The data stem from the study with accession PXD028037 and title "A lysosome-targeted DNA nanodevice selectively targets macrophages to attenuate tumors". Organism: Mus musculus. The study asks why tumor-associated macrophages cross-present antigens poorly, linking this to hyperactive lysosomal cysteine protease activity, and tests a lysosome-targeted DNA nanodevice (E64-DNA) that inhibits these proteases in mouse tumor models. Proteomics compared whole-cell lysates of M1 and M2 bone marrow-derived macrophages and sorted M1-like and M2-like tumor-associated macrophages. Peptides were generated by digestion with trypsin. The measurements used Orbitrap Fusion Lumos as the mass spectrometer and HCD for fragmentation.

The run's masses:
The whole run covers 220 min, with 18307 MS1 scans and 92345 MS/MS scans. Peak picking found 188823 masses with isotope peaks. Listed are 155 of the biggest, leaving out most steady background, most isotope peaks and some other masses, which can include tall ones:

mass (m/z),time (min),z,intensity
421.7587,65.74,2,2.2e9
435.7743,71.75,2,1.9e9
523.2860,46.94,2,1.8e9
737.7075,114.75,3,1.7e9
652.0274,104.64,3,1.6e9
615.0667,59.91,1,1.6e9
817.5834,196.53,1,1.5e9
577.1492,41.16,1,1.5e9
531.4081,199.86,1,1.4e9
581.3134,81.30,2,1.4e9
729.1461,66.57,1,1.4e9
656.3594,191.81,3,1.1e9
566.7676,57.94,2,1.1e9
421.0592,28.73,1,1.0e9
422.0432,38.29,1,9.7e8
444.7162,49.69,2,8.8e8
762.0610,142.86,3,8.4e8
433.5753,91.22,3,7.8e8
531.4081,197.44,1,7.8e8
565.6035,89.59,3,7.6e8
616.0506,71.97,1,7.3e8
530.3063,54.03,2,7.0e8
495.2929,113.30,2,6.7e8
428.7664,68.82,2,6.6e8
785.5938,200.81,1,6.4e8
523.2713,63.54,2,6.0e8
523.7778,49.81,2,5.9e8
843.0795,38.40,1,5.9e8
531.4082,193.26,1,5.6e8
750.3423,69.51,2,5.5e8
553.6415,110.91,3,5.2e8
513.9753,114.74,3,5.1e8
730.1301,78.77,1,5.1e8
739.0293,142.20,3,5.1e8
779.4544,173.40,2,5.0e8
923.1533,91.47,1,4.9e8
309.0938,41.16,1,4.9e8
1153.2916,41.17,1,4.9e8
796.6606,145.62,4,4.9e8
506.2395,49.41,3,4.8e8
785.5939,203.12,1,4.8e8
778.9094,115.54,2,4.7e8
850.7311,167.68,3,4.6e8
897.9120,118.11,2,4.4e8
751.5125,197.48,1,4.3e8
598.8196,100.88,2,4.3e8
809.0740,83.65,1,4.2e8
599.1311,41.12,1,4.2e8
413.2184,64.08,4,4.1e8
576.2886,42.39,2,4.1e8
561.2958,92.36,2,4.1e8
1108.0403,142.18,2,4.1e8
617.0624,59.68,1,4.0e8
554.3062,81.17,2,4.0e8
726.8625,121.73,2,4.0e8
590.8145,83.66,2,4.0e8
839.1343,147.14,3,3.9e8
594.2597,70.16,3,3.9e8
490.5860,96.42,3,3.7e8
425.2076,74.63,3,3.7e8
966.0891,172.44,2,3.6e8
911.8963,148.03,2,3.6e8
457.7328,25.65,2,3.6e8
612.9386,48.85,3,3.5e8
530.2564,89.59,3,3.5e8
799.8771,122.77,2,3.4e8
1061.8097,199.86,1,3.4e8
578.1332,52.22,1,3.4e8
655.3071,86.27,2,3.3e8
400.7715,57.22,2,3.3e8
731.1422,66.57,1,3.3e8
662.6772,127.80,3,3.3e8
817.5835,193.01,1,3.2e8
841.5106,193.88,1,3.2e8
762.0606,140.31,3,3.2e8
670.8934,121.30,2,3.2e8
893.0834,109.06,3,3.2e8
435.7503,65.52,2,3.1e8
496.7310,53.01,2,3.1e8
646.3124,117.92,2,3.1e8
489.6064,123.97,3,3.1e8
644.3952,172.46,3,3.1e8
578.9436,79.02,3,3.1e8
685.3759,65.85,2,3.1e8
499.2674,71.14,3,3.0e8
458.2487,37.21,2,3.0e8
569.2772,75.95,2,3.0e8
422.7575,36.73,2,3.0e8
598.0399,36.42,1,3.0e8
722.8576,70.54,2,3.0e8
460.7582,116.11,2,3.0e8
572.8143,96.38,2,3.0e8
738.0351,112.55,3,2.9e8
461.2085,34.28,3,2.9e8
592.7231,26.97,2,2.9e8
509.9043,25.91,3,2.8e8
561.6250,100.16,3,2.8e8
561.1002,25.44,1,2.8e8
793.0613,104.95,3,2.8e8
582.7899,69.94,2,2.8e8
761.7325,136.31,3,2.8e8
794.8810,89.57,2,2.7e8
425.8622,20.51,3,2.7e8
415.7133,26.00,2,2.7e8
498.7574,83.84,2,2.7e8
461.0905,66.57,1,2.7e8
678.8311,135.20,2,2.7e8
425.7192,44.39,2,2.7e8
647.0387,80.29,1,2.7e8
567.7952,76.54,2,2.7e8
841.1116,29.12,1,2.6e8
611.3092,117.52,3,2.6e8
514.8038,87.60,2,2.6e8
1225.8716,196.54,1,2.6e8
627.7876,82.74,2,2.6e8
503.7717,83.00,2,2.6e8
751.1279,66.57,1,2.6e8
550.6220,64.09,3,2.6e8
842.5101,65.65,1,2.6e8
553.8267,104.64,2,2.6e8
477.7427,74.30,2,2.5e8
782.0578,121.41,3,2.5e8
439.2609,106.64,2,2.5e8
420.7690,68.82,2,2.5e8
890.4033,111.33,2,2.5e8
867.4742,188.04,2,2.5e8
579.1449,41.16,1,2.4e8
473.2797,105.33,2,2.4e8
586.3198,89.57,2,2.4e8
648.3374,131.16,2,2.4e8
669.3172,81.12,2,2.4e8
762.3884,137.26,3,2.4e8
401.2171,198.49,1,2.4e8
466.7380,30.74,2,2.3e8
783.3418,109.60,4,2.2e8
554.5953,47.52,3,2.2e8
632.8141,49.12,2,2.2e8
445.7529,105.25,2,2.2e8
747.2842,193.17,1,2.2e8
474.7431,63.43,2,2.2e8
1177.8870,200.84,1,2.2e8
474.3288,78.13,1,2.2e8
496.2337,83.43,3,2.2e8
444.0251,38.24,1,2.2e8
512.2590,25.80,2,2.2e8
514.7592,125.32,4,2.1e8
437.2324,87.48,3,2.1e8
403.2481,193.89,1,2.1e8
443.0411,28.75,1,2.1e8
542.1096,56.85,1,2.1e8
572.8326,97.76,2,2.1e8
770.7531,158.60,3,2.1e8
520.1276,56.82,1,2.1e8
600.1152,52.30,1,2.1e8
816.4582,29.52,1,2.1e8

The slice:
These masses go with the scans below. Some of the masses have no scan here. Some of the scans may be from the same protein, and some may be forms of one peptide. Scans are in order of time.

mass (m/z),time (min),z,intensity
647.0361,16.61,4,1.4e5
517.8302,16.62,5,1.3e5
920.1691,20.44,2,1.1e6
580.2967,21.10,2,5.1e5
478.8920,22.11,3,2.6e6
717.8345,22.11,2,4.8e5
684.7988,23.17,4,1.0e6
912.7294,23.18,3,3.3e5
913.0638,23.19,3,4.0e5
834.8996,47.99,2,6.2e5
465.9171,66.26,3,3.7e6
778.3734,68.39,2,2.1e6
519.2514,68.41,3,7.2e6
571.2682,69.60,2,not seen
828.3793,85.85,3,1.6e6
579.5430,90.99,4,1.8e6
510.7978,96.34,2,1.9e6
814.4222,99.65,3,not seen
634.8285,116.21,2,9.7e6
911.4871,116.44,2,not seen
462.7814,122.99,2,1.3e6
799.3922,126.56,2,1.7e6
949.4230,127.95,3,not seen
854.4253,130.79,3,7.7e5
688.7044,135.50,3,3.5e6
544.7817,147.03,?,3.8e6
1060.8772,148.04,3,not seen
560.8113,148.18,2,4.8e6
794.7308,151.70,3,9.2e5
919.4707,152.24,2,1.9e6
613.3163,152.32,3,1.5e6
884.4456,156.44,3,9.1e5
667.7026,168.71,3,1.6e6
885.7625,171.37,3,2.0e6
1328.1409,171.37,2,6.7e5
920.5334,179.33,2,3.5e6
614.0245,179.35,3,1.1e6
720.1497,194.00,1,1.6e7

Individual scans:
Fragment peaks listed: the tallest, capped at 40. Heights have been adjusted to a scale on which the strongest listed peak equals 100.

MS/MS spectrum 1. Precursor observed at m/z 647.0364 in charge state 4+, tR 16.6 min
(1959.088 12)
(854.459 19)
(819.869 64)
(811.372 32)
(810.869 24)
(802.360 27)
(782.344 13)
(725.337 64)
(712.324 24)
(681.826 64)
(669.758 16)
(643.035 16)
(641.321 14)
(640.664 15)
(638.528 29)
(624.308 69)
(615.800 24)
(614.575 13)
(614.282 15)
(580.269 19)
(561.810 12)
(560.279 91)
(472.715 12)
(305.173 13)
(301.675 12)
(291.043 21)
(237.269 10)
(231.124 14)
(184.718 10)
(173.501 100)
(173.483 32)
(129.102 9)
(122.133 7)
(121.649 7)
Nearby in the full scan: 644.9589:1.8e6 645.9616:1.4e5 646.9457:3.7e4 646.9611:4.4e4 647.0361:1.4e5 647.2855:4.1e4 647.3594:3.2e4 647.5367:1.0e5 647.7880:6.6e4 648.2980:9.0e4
Labelled peaks: y11++ 560.279 | y12++ +Q 624.308 | y13++ +D 681.826 | y14++ +S 725.337 | y16++ +GN 810.869 | b13++ 669.758 | y12-NH3++ 615.800 | y16-NH3++ 802.360 | b3-H2O 305.173 | y16++ isotope 811.372
Best hit: GKHPDGEEDGNSDQSQASEATGGRR
Est. probability: 90%
From: Melanoma-associated antigen D1 (Maged2, Q9ER67)

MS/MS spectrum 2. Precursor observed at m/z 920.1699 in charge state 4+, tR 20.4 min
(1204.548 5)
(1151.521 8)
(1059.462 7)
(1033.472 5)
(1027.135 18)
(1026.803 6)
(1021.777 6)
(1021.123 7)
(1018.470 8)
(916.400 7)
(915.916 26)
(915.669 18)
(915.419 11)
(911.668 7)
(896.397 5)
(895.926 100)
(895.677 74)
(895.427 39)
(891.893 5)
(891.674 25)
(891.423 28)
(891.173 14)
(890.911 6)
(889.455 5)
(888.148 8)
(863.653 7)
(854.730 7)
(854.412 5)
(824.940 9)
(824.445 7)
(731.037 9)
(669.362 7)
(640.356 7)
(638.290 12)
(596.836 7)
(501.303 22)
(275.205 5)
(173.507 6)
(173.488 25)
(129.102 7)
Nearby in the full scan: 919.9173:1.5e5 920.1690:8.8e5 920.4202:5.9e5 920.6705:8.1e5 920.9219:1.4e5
Labelled peaks: y8 891.423 | parent-H2O++++ 915.419 | parent-NH3++++ 915.669 | parent-NH3++++ isotope 915.916
Best hit: KTAASAPPPPSEEAVSSSSEDDSGTDREDEGSISQR at M+1
Est. probability: 40%
Also possible: none of these, probability 60%
From: Polyphosphoinositide phosphatase (Fig4, Q91WF7), if the peptide is right

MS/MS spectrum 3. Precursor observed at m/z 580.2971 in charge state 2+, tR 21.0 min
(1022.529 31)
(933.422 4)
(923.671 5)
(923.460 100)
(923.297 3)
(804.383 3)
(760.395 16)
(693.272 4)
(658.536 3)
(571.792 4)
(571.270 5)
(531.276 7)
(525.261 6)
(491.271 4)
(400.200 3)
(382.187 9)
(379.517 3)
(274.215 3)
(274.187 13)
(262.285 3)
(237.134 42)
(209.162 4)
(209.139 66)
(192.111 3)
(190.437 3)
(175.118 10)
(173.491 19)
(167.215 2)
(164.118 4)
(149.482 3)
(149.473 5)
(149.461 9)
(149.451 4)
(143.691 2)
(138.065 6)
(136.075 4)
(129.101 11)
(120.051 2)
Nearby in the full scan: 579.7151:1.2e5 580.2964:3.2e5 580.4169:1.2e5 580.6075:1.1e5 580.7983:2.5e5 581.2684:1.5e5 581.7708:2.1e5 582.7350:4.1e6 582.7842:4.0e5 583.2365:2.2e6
Labelled peaks: y1 +R 175.118 | y2 +V 274.187 | y6 760.395 | y7 +Y 923.460 | y8 +V 1022.529 | b2 +HV 237.134 | b3 +Y 400.200 | b3-H2O 382.187 | a2 209.139 | parent-NH3++ 571.792 | imm Y 136.075
Best hit: HVYTQQEVR
Est. probability: 99%
From: Polyphosphoinositide phosphatase (Fig4, Q91WF7)

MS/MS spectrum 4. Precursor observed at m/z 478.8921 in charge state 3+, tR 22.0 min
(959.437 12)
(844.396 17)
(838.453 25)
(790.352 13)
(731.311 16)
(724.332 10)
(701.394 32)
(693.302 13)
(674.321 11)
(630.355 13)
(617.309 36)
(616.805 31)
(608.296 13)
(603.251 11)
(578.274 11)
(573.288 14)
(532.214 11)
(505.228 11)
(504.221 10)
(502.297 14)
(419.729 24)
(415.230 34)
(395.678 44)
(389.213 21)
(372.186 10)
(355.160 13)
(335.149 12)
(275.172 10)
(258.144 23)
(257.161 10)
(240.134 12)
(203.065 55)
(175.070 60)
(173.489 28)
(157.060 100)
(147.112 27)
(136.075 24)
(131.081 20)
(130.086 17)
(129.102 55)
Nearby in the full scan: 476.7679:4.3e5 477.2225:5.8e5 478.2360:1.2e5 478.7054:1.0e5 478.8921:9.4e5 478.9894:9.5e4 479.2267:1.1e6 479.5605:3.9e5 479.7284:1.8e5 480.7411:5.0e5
Labelled peaks: y1 +K 147.112 | y2 +Q 275.172 | y3 +N 389.213 | y4 +I 502.297 | y5 +Q 630.355 | y6 +A 701.394 | y7 +H 838.453 | y7++ 419.729 | y10++ +GSY 573.288 | y11++ +S 616.805 | y12++ +D 674.321 | b2 +SD 203.065 | y1-H2O 129.102 | y1-NH3 130.086 | y2-H2O 257.161 | y2-NH3 258.144 | y3-NH3 372.186 | y11-NH3++ 608.296 | a2 175.070 | imm Y 136.075 | y11++ isotope 617.309
Best hit: SDSGSYHAQINQK
Est. probability: 99%
From: T-lymphocyte surface antigen Ly-9 (Ly9, Q01965)

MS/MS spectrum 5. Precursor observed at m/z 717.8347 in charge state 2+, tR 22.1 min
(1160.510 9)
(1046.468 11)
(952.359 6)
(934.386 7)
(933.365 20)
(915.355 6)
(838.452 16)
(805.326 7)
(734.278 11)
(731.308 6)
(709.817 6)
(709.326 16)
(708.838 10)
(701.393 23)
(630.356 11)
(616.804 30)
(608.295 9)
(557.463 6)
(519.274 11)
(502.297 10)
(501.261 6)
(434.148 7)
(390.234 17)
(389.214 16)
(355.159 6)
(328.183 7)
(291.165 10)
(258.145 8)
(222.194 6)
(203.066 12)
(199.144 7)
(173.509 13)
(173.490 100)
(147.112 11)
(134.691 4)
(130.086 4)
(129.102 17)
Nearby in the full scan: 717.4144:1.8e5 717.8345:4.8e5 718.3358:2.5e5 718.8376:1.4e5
Same neutral mass as scan 4, in a different charge state and at about the same time. The peaks in common include that scan's b2, y1, y3, y4, y5, y6, y7 and y11++.
Labelled peaks: y1 +K 147.112 | y3 +NQ 389.214 | y4 +I 502.297 | y5 +Q 630.356 | y6 +A 701.393 | y7 +H 838.452 | y8++ +Y 501.261 | y11++ +SGS 616.804 | b2 +SD 203.066 | b5 +SGS 434.148 | b7 +YH 734.278 | b9 +AQ 933.365 | b11 +IN 1160.510 | y1-H2O 129.102 | y1-NH3 130.086 | y2-NH3 258.145 | y11-NH3++ 608.295 | b9-H2O 915.355 | parent-H2O++ 708.838 | parent-NH3++ 709.326
Best hit: SDSGSYHAQINQK
Est. probability: 99%
From: T-lymphocyte surface antigen Ly-9 (Ly9, Q01965)

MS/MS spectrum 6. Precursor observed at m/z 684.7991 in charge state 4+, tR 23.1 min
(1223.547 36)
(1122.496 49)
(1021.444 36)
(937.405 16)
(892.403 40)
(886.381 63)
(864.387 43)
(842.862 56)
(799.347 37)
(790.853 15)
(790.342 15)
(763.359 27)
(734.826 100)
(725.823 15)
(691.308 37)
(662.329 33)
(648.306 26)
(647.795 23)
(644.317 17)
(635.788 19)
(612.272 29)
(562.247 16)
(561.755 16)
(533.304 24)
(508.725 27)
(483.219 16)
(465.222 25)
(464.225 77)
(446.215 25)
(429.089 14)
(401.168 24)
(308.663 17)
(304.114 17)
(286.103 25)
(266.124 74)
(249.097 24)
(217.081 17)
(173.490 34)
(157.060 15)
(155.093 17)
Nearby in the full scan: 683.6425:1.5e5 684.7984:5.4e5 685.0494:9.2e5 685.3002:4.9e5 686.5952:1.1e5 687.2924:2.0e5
Labelled peaks: y4 533.304 | y6 +DD 763.359 | y7 +E 892.403 | y8 +E 1021.444 | y9 +T 1122.496 | y9++ 561.755 | y10 +T 1223.547 | y10++ 612.272 | y11++ +A 647.795 | y12++ +S 691.308 | y13++ +S 734.826 | y14++ +E 799.347 | y15++ +S 842.862 | y15+++ 562.247 | y16++ +S 886.381 | b2 +HQ 266.124 | b4 +PT 464.225 | b6 +PT 662.329 | b8 +SD 864.387 | b9++ +T 483.219 | y13-H2O++ 725.823 | y14-H2O++ 790.342 | b2-NH3 249.097 | b4-H2O 446.215 | b6-H2O 644.317 | int. DT 217.081 | int. TSD-H2O 286.103 | int. TSD 304.114 | int. PTSD 401.168
Best hit: HQPTPTSDTSSESSATTEEDDEKTR
Est. probability: 99%
From: T-lymphocyte surface antigen Ly-9 (Ly9, Q01965)

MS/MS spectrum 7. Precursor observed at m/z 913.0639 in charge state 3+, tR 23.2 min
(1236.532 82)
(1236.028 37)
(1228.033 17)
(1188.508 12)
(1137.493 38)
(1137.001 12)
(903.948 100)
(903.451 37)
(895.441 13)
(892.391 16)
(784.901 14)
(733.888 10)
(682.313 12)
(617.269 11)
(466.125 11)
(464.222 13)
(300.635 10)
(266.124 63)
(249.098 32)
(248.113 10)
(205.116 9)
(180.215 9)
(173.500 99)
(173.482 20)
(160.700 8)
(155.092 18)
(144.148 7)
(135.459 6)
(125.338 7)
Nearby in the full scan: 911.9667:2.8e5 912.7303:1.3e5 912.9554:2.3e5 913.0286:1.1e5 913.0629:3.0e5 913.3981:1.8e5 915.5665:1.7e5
Labelled peaks: y7 892.391 | y23++ 1236.028 | b2 +HQ 266.124 | b4 +PT 464.222 | b2-H2O 248.113 | b2-NH3 249.098 | y23++ isotope 1236.532
Best hit: HQPTPTSDTSSESSATTEEDDEKTR at M+1
Est. probability: 60%
Also possible: none of these, probability 40%
From: T-lymphocyte surface antigen Ly-9 (Ly9, Q01965), if the peptide is right

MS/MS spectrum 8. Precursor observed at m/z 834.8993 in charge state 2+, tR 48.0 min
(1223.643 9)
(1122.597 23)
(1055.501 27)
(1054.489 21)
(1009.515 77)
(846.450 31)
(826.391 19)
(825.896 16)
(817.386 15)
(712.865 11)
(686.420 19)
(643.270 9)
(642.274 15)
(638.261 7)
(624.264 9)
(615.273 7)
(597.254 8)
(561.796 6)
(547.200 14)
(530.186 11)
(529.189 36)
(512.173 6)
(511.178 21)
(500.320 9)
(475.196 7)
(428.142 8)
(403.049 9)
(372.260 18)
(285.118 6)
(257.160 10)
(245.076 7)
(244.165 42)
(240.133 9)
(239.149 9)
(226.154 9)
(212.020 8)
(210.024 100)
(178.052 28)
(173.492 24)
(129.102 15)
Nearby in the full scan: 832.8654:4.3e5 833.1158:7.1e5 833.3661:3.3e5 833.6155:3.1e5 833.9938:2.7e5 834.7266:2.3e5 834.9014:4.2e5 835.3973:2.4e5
Labelled peaks: y2 +PK 244.165 | y3 +K 372.260 | y4 +Q 500.320 | y6 +SV 686.420 | y7 +C[+57.0215] 846.450 | y8 +Y 1009.515 | y9 +I 1122.597 | y9++ 561.796 | y10 +T 1223.643 | y12++ +SN 712.865 | b2 +ED 245.076 | b5 +SNT 547.200 | y1-H2O 129.102 | y2-H2O 226.154 | b4-H2O 428.142 | b5-H2O 529.189 | b6-H2O 642.274 | parent-H2O++ 825.896 | parent-NH3++ 826.391 | int. QK 257.160 | int. C[+57.0215]SVQ 475.196
Best hit: EDSNTIYC[+57.0215]SVQKPK
Est. probability: 99%
From: T-lymphocyte surface antigen Ly-9 (Ly9, Q01965)

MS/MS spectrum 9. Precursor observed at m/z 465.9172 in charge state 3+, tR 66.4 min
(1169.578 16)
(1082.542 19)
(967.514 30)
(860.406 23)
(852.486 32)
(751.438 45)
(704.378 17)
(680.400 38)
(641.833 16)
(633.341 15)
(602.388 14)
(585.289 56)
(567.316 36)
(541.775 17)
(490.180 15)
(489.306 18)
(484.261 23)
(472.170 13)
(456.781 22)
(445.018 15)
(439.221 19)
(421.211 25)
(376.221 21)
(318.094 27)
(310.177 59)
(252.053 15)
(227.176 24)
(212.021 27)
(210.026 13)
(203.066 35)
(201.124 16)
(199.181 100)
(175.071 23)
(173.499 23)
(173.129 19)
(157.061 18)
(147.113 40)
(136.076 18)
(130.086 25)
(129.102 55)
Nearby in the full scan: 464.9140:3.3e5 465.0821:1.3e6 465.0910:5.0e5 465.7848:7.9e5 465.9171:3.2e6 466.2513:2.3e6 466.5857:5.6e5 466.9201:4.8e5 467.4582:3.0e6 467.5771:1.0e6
Labelled peaks: y1 +K 147.113 | y2 +Y 310.177 | y3 +E 439.221 | y4 +K 567.316 | y5 +L 680.400 | y6 +A 751.438 | y6++ 376.221 | y7 +T 852.486 | y8 +D 967.514 | y8++ 484.261 | y9 +D 1082.542 | y9++ 541.775 | y10 +S 1169.578 | y10++ 585.289 | y11++ +L 641.833 | b2 +IL 227.176 | y1-H2O 129.102 | y1-NH3 130.086 | y3-H2O 421.211 | a2 199.181 | int. LS-CO 173.129 | int. SD-CO 175.071 | int. LS 201.124 | int. SD 203.066 | int. SDD 318.094 | imm Y 136.076
Best hit: ILSDDTALKEYK
Est. probability: 99%
From: UV excision repair protein RAD23 homolog B (Rad23b, P54728)

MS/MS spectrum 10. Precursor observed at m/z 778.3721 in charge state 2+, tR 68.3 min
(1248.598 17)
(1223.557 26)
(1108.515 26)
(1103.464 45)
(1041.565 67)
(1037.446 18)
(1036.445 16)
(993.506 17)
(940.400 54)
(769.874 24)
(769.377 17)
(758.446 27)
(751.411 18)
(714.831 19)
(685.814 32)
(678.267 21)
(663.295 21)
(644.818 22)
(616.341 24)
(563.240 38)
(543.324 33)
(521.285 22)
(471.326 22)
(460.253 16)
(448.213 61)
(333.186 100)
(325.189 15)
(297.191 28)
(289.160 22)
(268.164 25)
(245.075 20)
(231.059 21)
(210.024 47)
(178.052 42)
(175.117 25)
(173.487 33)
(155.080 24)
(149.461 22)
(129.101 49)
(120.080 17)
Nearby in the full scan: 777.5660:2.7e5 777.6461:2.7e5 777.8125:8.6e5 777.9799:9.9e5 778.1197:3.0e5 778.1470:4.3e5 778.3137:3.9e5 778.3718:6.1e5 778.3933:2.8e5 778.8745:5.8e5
Labelled peaks: y1 +R 175.117 | y3 +GT 333.186 | y4 +N[+0.9840] 448.213 | y5 +D 563.240 | y6 +D 678.267 | y8 +YV 940.400 | y9 +Y 1103.464 | y12++ +PGL 685.814 | b6 616.341 | b9 +YVD 993.506 | b10 +D 1108.515 | b11 +N[+0.9840] 1223.557 | parent-H2O++ 769.377 | int. GP 155.080 | int. DD 231.059 | int. PGL 268.164 | int. GPGL 325.189 | parent-H2O++ isotope 769.874
Best hit: KGPGLYYVDDN[+0.9840]GTR
Est. probability: 99%
From: Proteasome subunit beta type-8 (Psmb8, P28063)

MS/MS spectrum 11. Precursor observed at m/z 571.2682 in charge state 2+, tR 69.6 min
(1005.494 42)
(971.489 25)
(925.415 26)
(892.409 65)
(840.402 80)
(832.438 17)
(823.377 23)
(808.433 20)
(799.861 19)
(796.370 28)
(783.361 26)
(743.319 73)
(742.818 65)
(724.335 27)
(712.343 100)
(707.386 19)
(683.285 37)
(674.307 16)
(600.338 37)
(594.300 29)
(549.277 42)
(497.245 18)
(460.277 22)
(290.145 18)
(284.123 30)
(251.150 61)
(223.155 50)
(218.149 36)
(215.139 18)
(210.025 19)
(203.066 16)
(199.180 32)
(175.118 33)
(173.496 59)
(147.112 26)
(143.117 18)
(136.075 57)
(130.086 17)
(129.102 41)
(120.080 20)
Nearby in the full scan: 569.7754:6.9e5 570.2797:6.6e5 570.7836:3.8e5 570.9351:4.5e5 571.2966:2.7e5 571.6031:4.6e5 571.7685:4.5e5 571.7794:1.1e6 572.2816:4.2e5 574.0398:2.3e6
Labelled peaks: y1 +R 175.118 | y4 +SWT 549.277 | y5 +Y 712.343 | y6 +Q 840.402 | b2 +DS 203.066 | y6-NH3 823.377 | b3-H2O 284.123 | imm Y 136.075
Best hit: DSVQYSWTR
Est. probability: 99%
From: T-lymphocyte surface antigen Ly-9 (Ly9, Q01965)
Probable second peptide in the scan: HLDMADLEAK, charge 2, m/z 571.78; its peaks: y1 147.112 | y2 218.149 | b2 251.150 | y4 460.277 | b6 683.285 | b7 796.370 | y8 892.409 | y9 1005.494

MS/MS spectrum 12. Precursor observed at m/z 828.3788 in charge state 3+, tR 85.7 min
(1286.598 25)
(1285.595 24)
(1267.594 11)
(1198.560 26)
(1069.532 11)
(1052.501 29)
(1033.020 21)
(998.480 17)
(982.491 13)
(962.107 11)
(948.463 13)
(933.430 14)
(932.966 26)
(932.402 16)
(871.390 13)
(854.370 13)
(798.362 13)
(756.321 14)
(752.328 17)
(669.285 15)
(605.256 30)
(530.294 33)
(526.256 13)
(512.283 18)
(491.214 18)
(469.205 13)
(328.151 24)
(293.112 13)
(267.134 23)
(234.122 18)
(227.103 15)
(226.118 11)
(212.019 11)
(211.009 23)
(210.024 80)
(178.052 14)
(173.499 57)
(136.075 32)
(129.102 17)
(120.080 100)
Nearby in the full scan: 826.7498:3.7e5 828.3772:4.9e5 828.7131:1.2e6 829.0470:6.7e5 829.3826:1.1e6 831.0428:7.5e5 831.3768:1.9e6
Labelled peaks: y2 +FT 267.134 | y7 871.390 | b5 530.294 | b9 998.480 | b10 +A 1069.532 | b11 +E 1198.560 | b12 +S 1285.595 | y6-H2O 756.321 | y7-NH3 854.370 | b5-H2O 512.283 | b10-NH3 1052.501 | b10-H2O++ 526.256 | b12-H2O 1267.594 | b15-NH3++ 798.362 | int. PQ 226.118 | int. PE 227.103 | int. YE 293.112 | int. PET 328.151 | int. PQQD 469.205 | int. PTYE 491.214 | int. PTYEN 605.256 | int. PQQDAE 669.285 | int. PTYENF 752.328 | imm F 120.080 | imm Y 136.075 | b12 isotope 1286.598
Best hit: KTAQTPQQDAESPETPTYENFT
Est. probability: 90%
From: T-lymphocyte surface antigen Ly-9 (Ly9, Q01965)

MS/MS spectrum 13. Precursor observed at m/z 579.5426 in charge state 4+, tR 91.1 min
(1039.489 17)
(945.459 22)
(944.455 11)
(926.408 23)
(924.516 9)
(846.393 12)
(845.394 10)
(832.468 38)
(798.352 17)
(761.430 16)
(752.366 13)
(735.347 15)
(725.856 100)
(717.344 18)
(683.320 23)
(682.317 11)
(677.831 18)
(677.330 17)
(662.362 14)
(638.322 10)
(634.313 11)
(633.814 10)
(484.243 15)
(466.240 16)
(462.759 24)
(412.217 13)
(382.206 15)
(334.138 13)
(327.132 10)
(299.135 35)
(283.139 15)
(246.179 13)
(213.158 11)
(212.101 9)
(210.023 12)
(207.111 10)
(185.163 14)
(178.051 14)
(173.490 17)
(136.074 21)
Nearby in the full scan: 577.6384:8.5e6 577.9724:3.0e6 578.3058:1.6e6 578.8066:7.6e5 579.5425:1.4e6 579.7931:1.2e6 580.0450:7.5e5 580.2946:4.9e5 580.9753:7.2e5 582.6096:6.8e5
Labelled peaks: y5 683.320 | y6 +D 798.352 | y7 +Q 926.408 | y8 +L 1039.489 | y10++ +NL 633.814 | y11++ +S 677.330 | y12++ +P 725.856 | y12+++ 484.243 | b3 +GGP 212.101 | b4 +A 283.139 | b5 +V 382.206 | b7 +QQ 638.322 | b8 +N 752.366 | y12-NH3++ 717.344 | b8-NH3 735.347 | int. PSN 299.135 | int. NIPS 412.217 | y10++ isotope 634.313 | y11++ isotope 677.831
Best hit: GGPAVQQNIPSNLLQDHENQR
Est. probability: 99%
From: Actin nucleation-promoting factor WAS (Was, P70315)

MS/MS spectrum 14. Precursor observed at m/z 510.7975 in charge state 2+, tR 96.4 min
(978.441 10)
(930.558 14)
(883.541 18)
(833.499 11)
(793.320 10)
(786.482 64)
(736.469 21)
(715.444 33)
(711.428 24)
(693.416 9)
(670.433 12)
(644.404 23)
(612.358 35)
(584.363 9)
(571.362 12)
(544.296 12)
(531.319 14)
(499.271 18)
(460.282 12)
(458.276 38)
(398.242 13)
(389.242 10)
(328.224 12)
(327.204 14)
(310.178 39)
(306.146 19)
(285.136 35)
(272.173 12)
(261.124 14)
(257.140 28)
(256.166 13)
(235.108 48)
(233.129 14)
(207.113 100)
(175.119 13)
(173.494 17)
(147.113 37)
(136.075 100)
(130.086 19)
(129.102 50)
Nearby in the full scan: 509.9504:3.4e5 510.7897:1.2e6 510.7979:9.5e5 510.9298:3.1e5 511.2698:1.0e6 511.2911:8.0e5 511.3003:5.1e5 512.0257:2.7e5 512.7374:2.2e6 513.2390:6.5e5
Labelled peaks: y1 +K 147.113 | y2 +Y 310.178 | y6 736.469 | y7 +F 883.541 | b2 +HF 285.136 | b4 +TL 499.271 | b5 +L 612.358 | b6 +V 711.428 | y1-H2O 129.102 | y1-NH3 130.086 | b6-H2O 693.416 | a2 257.140 | a5 584.363 | int. TLL 328.224 | imm Y 136.075
Best hit: HFTLLVYK
Est. probability: 99%
From: T-lymphocyte surface antigen Ly-9 (Ly9, Q01965)

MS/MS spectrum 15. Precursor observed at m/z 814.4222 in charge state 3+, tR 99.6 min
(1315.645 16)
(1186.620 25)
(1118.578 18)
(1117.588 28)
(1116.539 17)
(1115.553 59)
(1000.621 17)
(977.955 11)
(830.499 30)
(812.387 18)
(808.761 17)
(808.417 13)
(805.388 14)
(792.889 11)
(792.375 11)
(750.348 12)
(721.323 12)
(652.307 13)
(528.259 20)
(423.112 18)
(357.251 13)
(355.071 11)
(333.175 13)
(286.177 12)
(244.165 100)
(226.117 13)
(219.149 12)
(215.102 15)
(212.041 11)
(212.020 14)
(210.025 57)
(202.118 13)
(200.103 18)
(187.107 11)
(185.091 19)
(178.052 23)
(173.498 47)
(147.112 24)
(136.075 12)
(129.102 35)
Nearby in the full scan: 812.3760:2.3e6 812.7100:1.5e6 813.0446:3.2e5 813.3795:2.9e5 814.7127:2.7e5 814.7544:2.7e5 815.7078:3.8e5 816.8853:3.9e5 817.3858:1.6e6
Labelled peaks: y1 +K 147.112 | y2 +P 244.165 | y3 +L 357.251 | y8 830.499 | b2 +[+42.0106]-AA 185.091 | b7 812.387 | b9++ +KD 528.259 | b13++ 721.323 | y1-H2O 129.102 | b19-NH3++ 977.955 | parent-H2O+++ 808.417
Best hit: [+42.0106]-AAQKDQQKDAEGEGLSATTLLPK
Est. probability: 90%
From: Prenylated Rab acceptor protein 1 (Rabac1, Q9Z0S9)

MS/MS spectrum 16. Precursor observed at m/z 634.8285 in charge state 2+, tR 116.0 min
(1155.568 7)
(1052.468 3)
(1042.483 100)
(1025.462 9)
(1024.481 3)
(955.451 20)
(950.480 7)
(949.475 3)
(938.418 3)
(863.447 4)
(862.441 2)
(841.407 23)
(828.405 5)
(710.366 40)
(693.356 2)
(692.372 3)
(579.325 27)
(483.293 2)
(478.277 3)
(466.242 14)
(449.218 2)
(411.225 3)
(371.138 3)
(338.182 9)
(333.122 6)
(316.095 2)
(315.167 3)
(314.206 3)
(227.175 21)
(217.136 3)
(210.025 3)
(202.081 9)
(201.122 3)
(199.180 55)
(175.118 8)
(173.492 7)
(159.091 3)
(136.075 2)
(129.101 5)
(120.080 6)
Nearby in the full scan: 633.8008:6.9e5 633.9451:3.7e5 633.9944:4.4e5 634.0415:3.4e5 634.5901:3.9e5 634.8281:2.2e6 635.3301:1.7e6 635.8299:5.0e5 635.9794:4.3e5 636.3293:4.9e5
Labelled peaks: y1 +R 175.118 | y2 +Y 338.182 | y3 +Q 466.242 | y4 +L 579.325 | y5 +M 710.366 | y6 +M 841.407 | y7 +N 955.451 | y8 +S 1042.483 | y9 +L 1155.568 | b2 +LL 227.175 | b3 +S 314.206 | y3-NH3 449.218 | y7-NH3 938.418 | y8-H2O 1024.481 | y8-NH3 1025.462 | b4-NH3 411.225 | a2 199.180 | int. LS 201.122 | int. SN 202.081 | int. LSN 315.167 | int. SNM 333.122 | imm Y 136.075
Best hit: LLSNMMLQYR
Est. probability: 99%
From: Proteasome subunit beta type-8 (Psmb8, P28063)

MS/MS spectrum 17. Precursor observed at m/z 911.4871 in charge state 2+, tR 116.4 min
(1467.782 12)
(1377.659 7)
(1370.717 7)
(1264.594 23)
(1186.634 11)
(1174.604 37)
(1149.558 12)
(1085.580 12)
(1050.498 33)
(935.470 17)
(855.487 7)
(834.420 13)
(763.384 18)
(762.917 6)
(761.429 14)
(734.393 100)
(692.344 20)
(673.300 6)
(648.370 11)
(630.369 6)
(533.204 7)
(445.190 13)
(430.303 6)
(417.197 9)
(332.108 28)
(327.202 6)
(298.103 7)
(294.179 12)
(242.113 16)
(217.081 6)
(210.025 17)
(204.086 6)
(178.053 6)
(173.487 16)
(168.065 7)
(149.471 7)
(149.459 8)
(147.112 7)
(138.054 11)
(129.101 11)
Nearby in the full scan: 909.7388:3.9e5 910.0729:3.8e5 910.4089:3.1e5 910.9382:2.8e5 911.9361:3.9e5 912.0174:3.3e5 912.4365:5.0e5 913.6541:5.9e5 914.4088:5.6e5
Labelled peaks: y7 761.429 | y12 1174.604 | y14 +PV 1370.717 | y15 +P 1467.782 | y15++ 734.393 | b3 +SGP 242.113 | b7 648.370 | b7-H2O 630.369 | int. PPV 294.179
Best hit: SGPLPPVPMGGAPPPPTPR
Est. probability: 90%
From: Actin nucleation-promoting factor WAS (Was, P70315)

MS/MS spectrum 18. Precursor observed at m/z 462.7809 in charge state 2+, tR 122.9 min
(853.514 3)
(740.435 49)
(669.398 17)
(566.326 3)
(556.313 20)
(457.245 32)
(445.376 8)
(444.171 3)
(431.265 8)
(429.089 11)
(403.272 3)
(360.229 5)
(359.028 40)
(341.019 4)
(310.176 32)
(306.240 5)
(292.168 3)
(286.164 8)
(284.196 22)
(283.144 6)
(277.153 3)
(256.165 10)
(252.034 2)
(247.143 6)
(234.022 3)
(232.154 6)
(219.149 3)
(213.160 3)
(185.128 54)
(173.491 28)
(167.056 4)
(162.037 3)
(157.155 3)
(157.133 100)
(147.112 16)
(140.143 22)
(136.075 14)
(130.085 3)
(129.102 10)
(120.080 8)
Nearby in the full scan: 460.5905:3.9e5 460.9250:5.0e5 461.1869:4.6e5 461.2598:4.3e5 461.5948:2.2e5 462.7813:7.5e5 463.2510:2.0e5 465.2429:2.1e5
Labelled peaks: y1 +K 147.112 | y2 +Y 310.176 | y3 +F 457.245 | y4 +V 556.313 | y5 +L 669.398 | y6 +A 740.435 | y7 +L 853.514 | b2 +AL 185.128 | b3 +A 256.165 | y1-H2O 129.102 | y1-NH3 130.085 | a2 157.133 | int. LV 213.160 | int. VF-CO 219.149 | int. VF 247.143 | int. ALV 284.196 | int. LVF 360.229 | int. ALVF 431.265 | imm F 120.080 | imm Y 136.075
Best hit: ALALVFYK
Est. probability: 99%
From: T-lymphocyte surface antigen Ly-9 (Ly9, Q01965)

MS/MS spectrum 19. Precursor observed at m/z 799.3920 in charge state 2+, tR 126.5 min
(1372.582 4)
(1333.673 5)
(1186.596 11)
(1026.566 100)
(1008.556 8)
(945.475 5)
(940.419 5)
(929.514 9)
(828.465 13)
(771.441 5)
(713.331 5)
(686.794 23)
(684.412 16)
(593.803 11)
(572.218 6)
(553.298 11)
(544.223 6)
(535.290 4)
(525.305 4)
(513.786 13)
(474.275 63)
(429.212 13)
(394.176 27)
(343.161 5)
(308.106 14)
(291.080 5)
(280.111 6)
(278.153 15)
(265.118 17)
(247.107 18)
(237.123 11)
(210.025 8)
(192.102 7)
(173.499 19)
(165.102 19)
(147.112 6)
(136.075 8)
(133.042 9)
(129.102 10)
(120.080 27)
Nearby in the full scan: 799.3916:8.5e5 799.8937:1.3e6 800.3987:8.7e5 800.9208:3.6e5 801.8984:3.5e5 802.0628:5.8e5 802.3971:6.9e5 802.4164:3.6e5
Labelled peaks: y1 +K 147.112 | y2 +M 278.153 | y4 +PV 474.275 | y6 +PI 684.412 | y7 +S 771.441 | y8 +G 828.465 | y9 +T 929.514 | y10 +P 1026.566 | y10++ 513.786 | y11 +C[+57.0215] 1186.596 | y11++ 593.803 | y12 +F 1333.673 | b2 +YT 265.118 | b4 +FC[+57.0215] 572.218 | y1-H2O 129.102 | y10-H2O 1008.556 | b2-H2O 247.107 | b3-H2O 394.176 | a2 237.123 | a4 544.223 | int. FC[+57.0215]-CO 280.111 | int. FC[+57.0215] 308.106 | int. PTGS 343.161 | int. PTGSPI 553.298 | imm F 120.080 | imm C(cam) 133.042 | imm Y 136.075
Best hit: YTFC[+57.0215]PTGSPIPVMK
Est. probability: 99%
From: Bis(monoacylglycero)phosphate synthase CLN5 (Cln5, Q3UMW8)

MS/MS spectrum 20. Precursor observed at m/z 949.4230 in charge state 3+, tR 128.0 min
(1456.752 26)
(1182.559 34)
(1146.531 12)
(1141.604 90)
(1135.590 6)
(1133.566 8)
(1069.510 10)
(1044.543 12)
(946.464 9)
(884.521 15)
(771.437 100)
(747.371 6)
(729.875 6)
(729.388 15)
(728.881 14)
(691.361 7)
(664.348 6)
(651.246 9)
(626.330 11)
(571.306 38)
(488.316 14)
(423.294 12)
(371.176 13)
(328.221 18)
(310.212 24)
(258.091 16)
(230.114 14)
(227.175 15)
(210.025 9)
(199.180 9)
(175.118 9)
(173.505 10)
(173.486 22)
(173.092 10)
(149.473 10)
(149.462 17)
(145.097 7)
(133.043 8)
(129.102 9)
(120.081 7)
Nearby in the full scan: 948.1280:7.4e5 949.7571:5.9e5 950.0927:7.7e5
Labelled peaks: y1 +R 175.118 | y4 +SLL 488.316 | y7 +PAD 771.437 | y8 +L 884.521 | y9 +C[+57.0215] 1044.543 | y10 +P 1141.604 | y10++ 571.306 | b2 +TA 173.092 | b3 +G 230.114 | b12++ 651.246 | y11-H2O++ 626.330 | a2 145.097 | int. LL-CO 199.180 | int. LL 227.175 | int. PC[+57.0215] 258.091 | int. PC[+57.0215]L 371.176 | imm F 120.081 | imm C(cam) 133.043
Best hit: TAGLC[+57.0215]EGC[+57.0215]HEADFEQPC[+57.0215]LPADSLLR
Est. probability: 90%
From: Ubiquitin carboxyl-terminal hydrolase 10 (Usp10, P52479)

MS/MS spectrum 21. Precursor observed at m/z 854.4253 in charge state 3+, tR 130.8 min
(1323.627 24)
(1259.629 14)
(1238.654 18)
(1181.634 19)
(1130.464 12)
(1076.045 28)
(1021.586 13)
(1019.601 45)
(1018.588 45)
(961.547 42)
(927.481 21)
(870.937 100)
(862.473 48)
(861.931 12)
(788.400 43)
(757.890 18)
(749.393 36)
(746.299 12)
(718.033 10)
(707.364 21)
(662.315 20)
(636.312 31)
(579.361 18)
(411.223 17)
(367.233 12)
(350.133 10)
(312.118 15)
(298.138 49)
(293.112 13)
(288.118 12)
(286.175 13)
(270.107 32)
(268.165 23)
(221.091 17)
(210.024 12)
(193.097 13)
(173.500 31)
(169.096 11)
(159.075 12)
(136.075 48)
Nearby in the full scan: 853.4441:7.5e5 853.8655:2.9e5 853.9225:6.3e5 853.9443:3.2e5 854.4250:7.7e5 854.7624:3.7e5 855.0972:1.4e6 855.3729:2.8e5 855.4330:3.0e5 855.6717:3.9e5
Labelled peaks: y13++ 707.364 | y14++ +T 757.890 | y16++ +PE 870.937 | y17++ +I 927.481 | y20++ +PAE 1076.045 | b3 +[-17.0265]-QAE 312.118 | y16-H2O++ 861.931 | int. VPA 268.165 | int. PAE 298.138 | int. PAEI 411.223
Best hit: [-17.0265]-QAEVPAEIPETPTGHGQFSVLSQR
Est. probability: 90%
From: T-lymphocyte surface antigen Ly-9 (Ly9, Q01965)

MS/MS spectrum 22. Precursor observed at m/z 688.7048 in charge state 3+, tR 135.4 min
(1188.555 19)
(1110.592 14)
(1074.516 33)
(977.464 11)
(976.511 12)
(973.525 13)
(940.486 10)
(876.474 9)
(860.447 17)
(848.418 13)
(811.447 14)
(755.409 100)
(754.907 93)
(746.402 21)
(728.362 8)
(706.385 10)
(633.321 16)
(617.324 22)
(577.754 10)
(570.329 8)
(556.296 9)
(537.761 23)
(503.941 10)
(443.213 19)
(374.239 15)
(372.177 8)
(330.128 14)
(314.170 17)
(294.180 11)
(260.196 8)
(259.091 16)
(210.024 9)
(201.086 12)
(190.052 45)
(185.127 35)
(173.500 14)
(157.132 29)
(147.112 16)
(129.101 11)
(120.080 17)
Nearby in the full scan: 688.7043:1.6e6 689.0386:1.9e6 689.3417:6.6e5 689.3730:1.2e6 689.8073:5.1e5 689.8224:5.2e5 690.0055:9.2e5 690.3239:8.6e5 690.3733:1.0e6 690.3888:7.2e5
Labelled peaks: y1 +K 147.112 | y2 +L 260.196 | y3 +N 374.239 | y6 +SGN[+0.9840] 633.321 | y7 +L 746.402 | y8 +N 860.447 | y9 +L 973.525 | y10 +H 1110.592 | y13++ +SLT 706.385 | y14++ +P 754.907 | y15++ +L 811.447 | y17++ +EE 940.486 | b2 +LA 185.127 | b3 +E 314.170 | b4 +E 443.213 | b5 +L 556.296 | y1-H2O 129.101 | a2 157.132 | int. AE 201.086 | int. EE 259.091 | int. AEE 330.128 | int. EEL 372.177 | y14++ isotope 755.409
Best hit: LAEELPSLTHLNLSGN[+0.9840]NLK
Est. probability: 90%
Also possible: LAEELPSLTHLNLSGNN[+0.9840]LK, probability 5%
The site of the modification is ambiguous.
From: Acidic leucine-rich nuclear phosphoprotein 32 family member B (Anp32b, Q9EST5)

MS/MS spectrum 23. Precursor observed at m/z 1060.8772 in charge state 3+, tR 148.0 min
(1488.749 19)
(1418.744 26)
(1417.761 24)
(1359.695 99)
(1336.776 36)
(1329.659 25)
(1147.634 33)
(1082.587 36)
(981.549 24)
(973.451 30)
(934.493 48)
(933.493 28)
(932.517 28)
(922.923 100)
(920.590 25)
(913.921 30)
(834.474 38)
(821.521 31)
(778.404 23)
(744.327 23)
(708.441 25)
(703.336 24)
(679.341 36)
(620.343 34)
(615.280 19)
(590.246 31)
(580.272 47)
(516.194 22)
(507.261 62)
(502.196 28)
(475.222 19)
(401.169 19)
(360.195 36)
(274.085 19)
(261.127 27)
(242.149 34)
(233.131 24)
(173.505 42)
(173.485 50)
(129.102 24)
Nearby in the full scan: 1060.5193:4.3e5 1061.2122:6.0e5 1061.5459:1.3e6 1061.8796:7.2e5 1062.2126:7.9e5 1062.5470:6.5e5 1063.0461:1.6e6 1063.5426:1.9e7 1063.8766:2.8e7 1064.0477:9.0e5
Labelled peaks: y4 507.261 | y5 +I 620.343 | y7 +TL 834.474 | y8 +F 981.549 | y9 +T 1082.587 | y11 +SC[+57.0215] 1329.659 | y16++ 922.923 | y17++ +T 973.451 | b2 +LQ 242.149 | b6 708.441 | b7 +I 821.521 | b8 +V 920.590 | b12 1336.776 | y1-H2O 129.102 | y16-H2O++ 913.921 | int. TPSD 401.169 | int. PSDTD 516.194
Best hit: LQKPQIIVESVTPSDTDSC[+57.0215]TFTLIC[+57.0215]TVK
Est. probability: 90%
From: T-lymphocyte surface antigen Ly-9 (Ly9, Q01965)
Probable second peptide in the scan: M[+15.9949]LVDDIGDVTITNDGATILK, charge 2, m/z 1060.54; its peaks: b2 261.127 | b3 360.195 | b4 475.222 | b5 590.246 | b6 703.336 | y14 1417.761

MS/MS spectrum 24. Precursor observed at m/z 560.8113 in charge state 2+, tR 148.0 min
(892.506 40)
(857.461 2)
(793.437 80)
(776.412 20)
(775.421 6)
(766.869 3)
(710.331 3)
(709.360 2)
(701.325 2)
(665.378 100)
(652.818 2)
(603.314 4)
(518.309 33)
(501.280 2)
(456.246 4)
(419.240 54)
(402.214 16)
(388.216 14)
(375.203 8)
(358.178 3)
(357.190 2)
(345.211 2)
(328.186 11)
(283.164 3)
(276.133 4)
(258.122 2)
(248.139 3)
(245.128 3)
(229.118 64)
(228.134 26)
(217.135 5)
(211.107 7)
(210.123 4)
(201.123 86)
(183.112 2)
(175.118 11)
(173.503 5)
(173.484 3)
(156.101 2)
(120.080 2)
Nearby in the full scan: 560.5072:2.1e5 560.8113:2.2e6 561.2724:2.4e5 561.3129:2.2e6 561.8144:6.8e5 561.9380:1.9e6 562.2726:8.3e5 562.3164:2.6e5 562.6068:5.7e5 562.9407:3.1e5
Labelled peaks: y1 +R 175.118 | y3 +PF 419.240 | y4 +V 518.309 | y5 +F 665.378 | y6 +Q 793.437 | y7 +V 892.506 | b2 +DI 229.118 | b3 +V 328.186 | b4 +Q 456.246 | b5 +F 603.314 | y3-NH3 402.214 | y4-NH3 501.280 | y6-NH3 776.412 | b2-H2O 211.107 | a2 201.123 | int. PF-CO 217.135 | int. VQ 228.134 | int. PF 245.128 | int. QF-CO 248.139 | int. QF 276.133 | int. VQF 375.203 | imm F 120.080
Best hit: DIVQFVPFR
Est. probability: 99%
From: Copine-3 (Cpne3, Q8BT60) (or a close relative)

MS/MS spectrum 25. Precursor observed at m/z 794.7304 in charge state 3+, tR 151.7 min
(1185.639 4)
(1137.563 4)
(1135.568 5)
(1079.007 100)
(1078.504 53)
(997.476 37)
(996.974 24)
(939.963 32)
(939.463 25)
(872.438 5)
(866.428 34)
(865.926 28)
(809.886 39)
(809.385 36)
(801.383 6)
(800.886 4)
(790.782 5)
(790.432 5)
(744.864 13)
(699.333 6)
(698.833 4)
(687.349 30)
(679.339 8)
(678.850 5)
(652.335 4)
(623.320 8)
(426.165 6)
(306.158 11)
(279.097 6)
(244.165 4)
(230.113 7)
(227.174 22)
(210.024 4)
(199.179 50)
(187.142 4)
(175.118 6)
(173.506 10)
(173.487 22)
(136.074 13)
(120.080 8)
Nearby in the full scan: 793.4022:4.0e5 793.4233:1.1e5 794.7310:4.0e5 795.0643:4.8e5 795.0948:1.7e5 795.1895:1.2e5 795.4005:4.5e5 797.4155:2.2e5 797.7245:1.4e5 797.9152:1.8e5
Labelled peaks: y1 +R 175.118 | y2 +M 306.158 | y11++ 623.320 | y12++ +Q 687.349 | y13++ +D 744.864 | y14++ +E 809.385 | y15++ +I 865.926 | y16++ +F 939.463 | y17++ +D 996.974 | y18++ +Y 1078.504 | b2 +LI 227.174 | b5 +YDF 652.335 | y7-NH3 872.438 | a2 199.179 | int. YD 279.097 | int. YDF 426.165 | imm F 120.080 | imm Y 136.074 | y14++ isotope 809.886 | y15++ isotope 866.428 | y16++ isotope 939.963 | y17++ isotope 997.476 | y18++ isotope 1079.007
Best hit: LIYDFIEDQGGLEAVRQEMR
Est. probability: 99%
From: Actin nucleation-promoting factor WAS (Was, P70315)

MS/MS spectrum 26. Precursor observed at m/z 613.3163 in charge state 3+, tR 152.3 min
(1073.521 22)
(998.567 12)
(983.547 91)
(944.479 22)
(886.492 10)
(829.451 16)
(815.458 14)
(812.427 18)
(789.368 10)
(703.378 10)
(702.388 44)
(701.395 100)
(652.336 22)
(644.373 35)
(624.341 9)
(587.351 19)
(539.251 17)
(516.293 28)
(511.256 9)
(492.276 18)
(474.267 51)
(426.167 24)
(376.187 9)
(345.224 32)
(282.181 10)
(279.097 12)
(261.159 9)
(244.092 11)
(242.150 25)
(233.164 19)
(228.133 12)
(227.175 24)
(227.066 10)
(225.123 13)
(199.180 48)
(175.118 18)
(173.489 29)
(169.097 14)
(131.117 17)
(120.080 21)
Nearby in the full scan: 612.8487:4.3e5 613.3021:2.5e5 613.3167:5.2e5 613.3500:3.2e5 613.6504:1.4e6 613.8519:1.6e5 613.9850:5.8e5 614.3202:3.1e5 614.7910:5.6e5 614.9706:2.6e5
Against scan 25, the neutral mass is about 544.24 Da lighter. Recurring here: scan 25's b2, b5 and y1.
Labelled peaks: y1 +R 175.118 | y3 +AV 345.224 | y4 +E 474.267 | y5 +L 587.351 | y6 +G 644.373 | y7 +G 701.395 | y8 +Q 829.451 | y9 +D 944.479 | y10 +E 1073.521 | b2 +LI 227.175 | b5 +YDF 652.336 | y8-NH3 812.427 | a2 199.180 | a5 624.341 | int. GGL 228.133 | int. FI-CO 233.164 | int. DQ 244.092 | int. FI 261.159 | int. YD 279.097 | int. DFI 376.187 | int. YDF 426.167 | int. IYDF 539.251 | imm F 120.080
Best hit: LIYDFIEDQGGLEAVR
Est. probability: 99%
From: Actin nucleation-promoting factor WAS (Was, P70315)
Probable second peptide in the scan: LQPALWPFPR, charge 2, m/z 612.85; its peaks: b2 242.150 | y4 516.293 | y6 815.458 | y7 886.492 | y8 983.547

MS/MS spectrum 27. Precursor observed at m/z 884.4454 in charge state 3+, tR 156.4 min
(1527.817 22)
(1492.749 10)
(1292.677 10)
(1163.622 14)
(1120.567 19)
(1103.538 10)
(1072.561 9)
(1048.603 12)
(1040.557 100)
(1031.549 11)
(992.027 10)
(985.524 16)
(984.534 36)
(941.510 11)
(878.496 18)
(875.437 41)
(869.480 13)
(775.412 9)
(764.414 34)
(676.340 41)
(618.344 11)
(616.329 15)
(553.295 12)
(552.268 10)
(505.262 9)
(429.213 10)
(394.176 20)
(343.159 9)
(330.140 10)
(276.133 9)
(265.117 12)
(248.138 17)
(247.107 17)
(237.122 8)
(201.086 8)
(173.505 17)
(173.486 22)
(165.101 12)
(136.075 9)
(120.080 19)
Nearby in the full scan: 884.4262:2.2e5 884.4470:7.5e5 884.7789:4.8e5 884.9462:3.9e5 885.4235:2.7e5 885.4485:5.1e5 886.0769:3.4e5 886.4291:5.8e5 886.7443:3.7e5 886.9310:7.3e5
Relative to scan 19, this peptide measures about 1053.54 Da heavier. Recurring here: scan 19's b2. Shifted by that mass, divided by the ion's charge: scan 19's y4 to 1527.817 (y13 here), y10++ to 1040.557 (y19++ here), y11++ to 1120.567 (y20++ here).
Labelled peaks: y9 1072.561 | y13 1527.817 | y13++ 764.414 | y15++ +PI 869.480 | y17++ +GS 941.510 | y18++ +T 992.027 | y19++ +P 1040.557 | y20++ +C[+57.0215] 1120.567 | b2 +YT 265.117 | y19-H2O++ 1031.549 | b2-H2O 247.107 | b3-H2O 394.176 | a2 237.122 | int. PTGS 343.159 | int. PTGSPI 553.295 | imm F 120.080 | imm Y 136.075
Best hit: YTFC[+57.0215]PTGSPIPVMKDNDVIEVLR
Est. probability: 90%
From: Bis(monoacylglycero)phosphate synthase CLN5 (Cln5, Q3UMW8)

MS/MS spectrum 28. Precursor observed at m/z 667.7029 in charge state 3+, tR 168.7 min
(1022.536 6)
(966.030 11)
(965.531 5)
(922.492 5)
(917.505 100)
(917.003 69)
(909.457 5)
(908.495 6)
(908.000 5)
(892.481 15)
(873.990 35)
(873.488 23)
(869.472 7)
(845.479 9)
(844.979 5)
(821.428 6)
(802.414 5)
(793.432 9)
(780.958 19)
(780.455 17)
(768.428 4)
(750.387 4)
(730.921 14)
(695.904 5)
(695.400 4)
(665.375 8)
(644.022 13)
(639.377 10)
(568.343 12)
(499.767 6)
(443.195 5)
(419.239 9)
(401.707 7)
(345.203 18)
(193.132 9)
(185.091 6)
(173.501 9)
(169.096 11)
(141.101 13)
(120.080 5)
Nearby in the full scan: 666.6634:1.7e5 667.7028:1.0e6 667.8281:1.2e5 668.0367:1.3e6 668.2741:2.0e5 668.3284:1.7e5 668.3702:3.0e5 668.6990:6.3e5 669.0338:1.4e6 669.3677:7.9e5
Against scan 24, this peptide measures about 880.48 Da heavier. Shared peaks include scan 24's y3, y5 and y6.
Labelled peaks: y3 +PFR 419.239 | y5 +FV 665.375 | y6 +Q 793.432 | y11++ 695.400 | y12++ +A 730.921 | y13++ +V 780.455 | y14++ +E 844.979 | y15++ +G 873.488 | y16++ +S 917.003 | y17++ +P 965.531 | y17+++ 644.022 | b2 +AP 169.096 | y16-H2O++ 908.000 | y16-NH3++ 908.495 | a2 141.101 | imm F 120.080 | y11++ isotope 695.904 | y13++ isotope 780.958 | y14++ isotope 845.479 | y15++ isotope 873.990 | y16++ isotope 917.505 | y17++ isotope 966.030
Best hit: APSGEVAIRDIVQFVPFR
Est. probability: 99%
From: Copine-3 (Cpne3, Q8BT60)

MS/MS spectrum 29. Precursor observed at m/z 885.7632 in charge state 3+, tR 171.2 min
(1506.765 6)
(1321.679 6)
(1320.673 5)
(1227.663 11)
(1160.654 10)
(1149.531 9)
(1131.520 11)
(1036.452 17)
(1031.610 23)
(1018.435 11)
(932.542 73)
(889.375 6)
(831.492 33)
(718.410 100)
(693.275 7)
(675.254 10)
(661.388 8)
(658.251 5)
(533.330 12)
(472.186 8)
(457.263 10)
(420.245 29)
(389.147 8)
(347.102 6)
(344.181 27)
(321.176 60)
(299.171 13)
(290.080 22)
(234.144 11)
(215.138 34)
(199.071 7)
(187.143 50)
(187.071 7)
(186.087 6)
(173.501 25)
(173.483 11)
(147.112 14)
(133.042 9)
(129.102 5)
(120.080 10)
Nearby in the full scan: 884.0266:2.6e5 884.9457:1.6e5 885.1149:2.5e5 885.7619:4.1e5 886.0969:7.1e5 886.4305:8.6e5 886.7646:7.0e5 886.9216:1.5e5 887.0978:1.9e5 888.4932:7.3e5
Labelled peaks: y1 +K 147.112 | y2 +S 234.144 | y3 +S 321.176 | y4 +V 420.245 | y5 +I 533.330 | y6 +Q 661.388 | y7 +G 718.410 | y8 +L 831.492 | y9 +T 932.542 | y10 +V 1031.610 | y11 +E 1160.654 | y12 +C[+57.0215] 1320.673 | b2 +TI 215.138 | b3 +E 344.181 | b4 +L 457.263 | b8 889.375 | b9 +F 1036.452 | b10 +L 1149.531 | y1-H2O 129.102 | b9-H2O 1018.435 | b10-H2O 1131.520 | a2 187.143 | int. GQ 186.087 | int. GE 187.071 | int. EC[+57.0215] 290.080 | int. LGQ 299.171 | int. GEC[+57.0215] 347.102 | int. C[+57.0215]EV 389.147 | imm F 120.080 | imm C(cam) 133.042 | y12 isotope 1321.679
Best hit: TIELSDDDFLGEC[+57.0215]EVTLGQIVSSK
Est. probability: 99%
From: Copine-3 (Cpne3, Q8BT60)

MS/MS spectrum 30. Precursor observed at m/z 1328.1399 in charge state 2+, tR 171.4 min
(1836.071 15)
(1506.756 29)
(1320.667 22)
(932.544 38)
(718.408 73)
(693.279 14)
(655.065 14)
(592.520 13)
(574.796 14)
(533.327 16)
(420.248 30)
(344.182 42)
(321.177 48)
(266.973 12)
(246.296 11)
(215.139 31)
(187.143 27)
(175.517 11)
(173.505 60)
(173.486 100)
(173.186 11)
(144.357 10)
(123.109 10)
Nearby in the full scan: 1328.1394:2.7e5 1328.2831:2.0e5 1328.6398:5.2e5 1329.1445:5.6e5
Same neutral mass as scan 29, at another charge and at about the same time. The peaks in common include scan 29's b2, b3, y3, y4, y5, y7, y9 and y12.
Labelled peaks: y3 +SSK 321.177 | y4 +V 420.248 | y5 +I 533.327 | y7 +GQ 718.408 | y9 +TL 932.544 | y12 +C[+57.0215]EV 1320.667 | y14 +GE 1506.756 | b2 +TI 215.139 | b3 +E 344.182 | a2 187.143
Best hit: TIELSDDDFLGEC[+57.0215]EVTLGQIVSSK
Est. probability: 90%
From: Copine-3 (Cpne3, Q8BT60)

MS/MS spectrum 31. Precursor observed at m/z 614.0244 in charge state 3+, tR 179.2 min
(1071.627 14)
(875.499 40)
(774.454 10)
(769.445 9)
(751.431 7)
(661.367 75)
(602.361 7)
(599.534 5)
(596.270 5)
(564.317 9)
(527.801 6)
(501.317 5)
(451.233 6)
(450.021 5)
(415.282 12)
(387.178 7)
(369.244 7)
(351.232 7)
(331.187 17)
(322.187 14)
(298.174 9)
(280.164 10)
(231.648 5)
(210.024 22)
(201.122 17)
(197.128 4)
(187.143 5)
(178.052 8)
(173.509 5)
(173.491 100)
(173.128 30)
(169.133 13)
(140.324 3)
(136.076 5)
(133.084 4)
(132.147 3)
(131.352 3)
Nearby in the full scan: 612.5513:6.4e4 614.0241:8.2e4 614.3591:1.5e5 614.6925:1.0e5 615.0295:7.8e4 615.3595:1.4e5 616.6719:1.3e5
Labelled peaks: y2 +FR 322.187 | y3 +E 451.233 | y4 +L 564.317 | y5 +P 661.367 | y5++ 331.187 | y6 +L 774.454 | y7 +T 875.499 | y9 +PV 1071.627 | b2 +TV 201.122 | b8 769.445 | y9-NH3++ 527.801 | b8-H2O 751.431 | a2 173.128 | int. PV-CO 169.133 | int. PV 197.128 | int. PVT-H2O 280.164 | int. PVT 298.174
Best hit: TVVGILGEPVTLPLEFR
Est. probability: 99%
From: T-lymphocyte surface antigen Ly-9 (Ly9, Q01965)

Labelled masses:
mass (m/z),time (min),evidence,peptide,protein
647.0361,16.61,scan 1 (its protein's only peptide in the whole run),GKHPDGEEDGNSDQSQASEATGGRR,Maged2 (rests on one peptide)
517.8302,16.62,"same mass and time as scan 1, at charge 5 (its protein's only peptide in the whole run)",GKHPDGEEDGNSDQSQASEATGGRR,Maged2 (rests on one peptide)
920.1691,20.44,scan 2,KTAASAPPPPSEEAVSSSSEDDSGTDREDEGSISQR at M+1 (only a guess),"Fig4, if the peptide is right"
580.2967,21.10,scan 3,HVYTQQEVR,Fig4
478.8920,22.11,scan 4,SDSGSYHAQINQK,Ly9
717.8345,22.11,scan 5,SDSGSYHAQINQK,Ly9
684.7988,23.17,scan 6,HQPTPTSDTSSESSATTEEDDEKTR,Ly9
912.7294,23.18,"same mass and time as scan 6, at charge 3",HQPTPTSDTSSESSATTEEDDEKTR,Ly9
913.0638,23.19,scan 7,HQPTPTSDTSSESSATTEEDDEKTR at M+1 (uncertain),"Ly9, if the peptide is right"
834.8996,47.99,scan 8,EDSNTIYC[+57.0215]SVQKPK,Ly9
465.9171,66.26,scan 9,ILSDDTALKEYK,Rad23b
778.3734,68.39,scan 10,KGPGLYYVDDN[+0.9840]GTR,Psmb8
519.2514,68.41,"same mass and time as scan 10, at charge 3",KGPGLYYVDDN[+0.9840]GTR,Psmb8
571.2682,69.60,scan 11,DSVQYSWTR,Ly9
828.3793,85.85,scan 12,KTAQTPQQDAESPETPTYENFT,Ly9
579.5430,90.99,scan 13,GGPAVQQNIPSNLLQDHENQR,Was
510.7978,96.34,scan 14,HFTLLVYK,Ly9
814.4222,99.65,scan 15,[+42.0106]-AAQKDQQKDAEGEGLSATTLLPK,Rabac1
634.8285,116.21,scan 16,LLSNMMLQYR,Psmb8
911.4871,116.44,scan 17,SGPLPPVPMGGAPPPPTPR,Was
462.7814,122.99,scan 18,ALALVFYK,Ly9
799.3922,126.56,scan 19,YTFC[+57.0215]PTGSPIPVMK,Cln5
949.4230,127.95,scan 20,TAGLC[+57.0215]EGC[+57.0215]HEADFEQPC[+57.0215]LPADSLLR,Usp10
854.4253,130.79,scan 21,[-17.0265]-QAEVPAEIPETPTGHGQFSVLSQR,Ly9
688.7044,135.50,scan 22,LAEELPSLTHLNLSGN[+0.9840]NLK (site uncertain),Anp32b
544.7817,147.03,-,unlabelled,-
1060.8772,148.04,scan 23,LQKPQIIVESVTPSDTDSC[+57.0215]TFTLIC[+57.0215]TVK,Ly9
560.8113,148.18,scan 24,DIVQFVPFR,Cpne3 (or a close relative)
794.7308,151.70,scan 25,LIYDFIEDQGGLEAVRQEMR,Was
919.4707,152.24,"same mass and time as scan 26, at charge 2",LIYDFIEDQGGLEAVR,Was
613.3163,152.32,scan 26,LIYDFIEDQGGLEAVR,Was
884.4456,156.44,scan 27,YTFC[+57.0215]PTGSPIPVMKDNDVIEVLR,Cln5
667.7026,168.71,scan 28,APSGEVAIRDIVQFVPFR,Cpne3
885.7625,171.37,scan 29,TIELSDDDFLGEC[+57.0215]EVTLGQIVSSK,Cpne3
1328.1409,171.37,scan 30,TIELSDDDFLGEC[+57.0215]EVTLGQIVSSK,Cpne3
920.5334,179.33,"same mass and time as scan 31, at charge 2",TVVGILGEPVTLPLEFR,Ly9
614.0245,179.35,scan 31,TVVGILGEPVTLPLEFR,Ly9
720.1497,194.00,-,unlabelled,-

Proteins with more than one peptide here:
- Scans 4, 5, 6, 8, 11, 12, 14, 18, 21, 23 and 31: 10 peptides of T-lymphocyte surface antigen Ly-9 (Ly9, Q01965). These scans cover residues 86-93, 124-136, 154-181, 185-193, 255-271, 350-357, 489-512, 525-549 and 619-654 of its 654 residues. Scan 7 may belong here too.
- Scans 10 and 16: 2 peptides of Proteasome subunit beta type-8 (Psmb8, P28063). These scans cover residues 154-163 and 179-192 of its 276 residues.
- Scans 13, 17, 25 and 26: 4 peptides of Actin nucleation-promoting factor WAS (Was, P70315). These scans cover residues 16-36, 291-310 and 356-374 of its 520 residues.
- Scans 19 and 27: 2 peptides of Bis(monoacylglycero)phosphate synthase CLN5 (Cln5, Q3UMW8). These scans cover residues 57-79 of its 341 residues.
- Scans 24, 28, 29 and 30: 3 peptides of Copine-3 (Cpne3, Q8BT60). These scans cover residues 86-109 and 476-493 of its 533 residues. 1 of the peptides could also come from a close relative.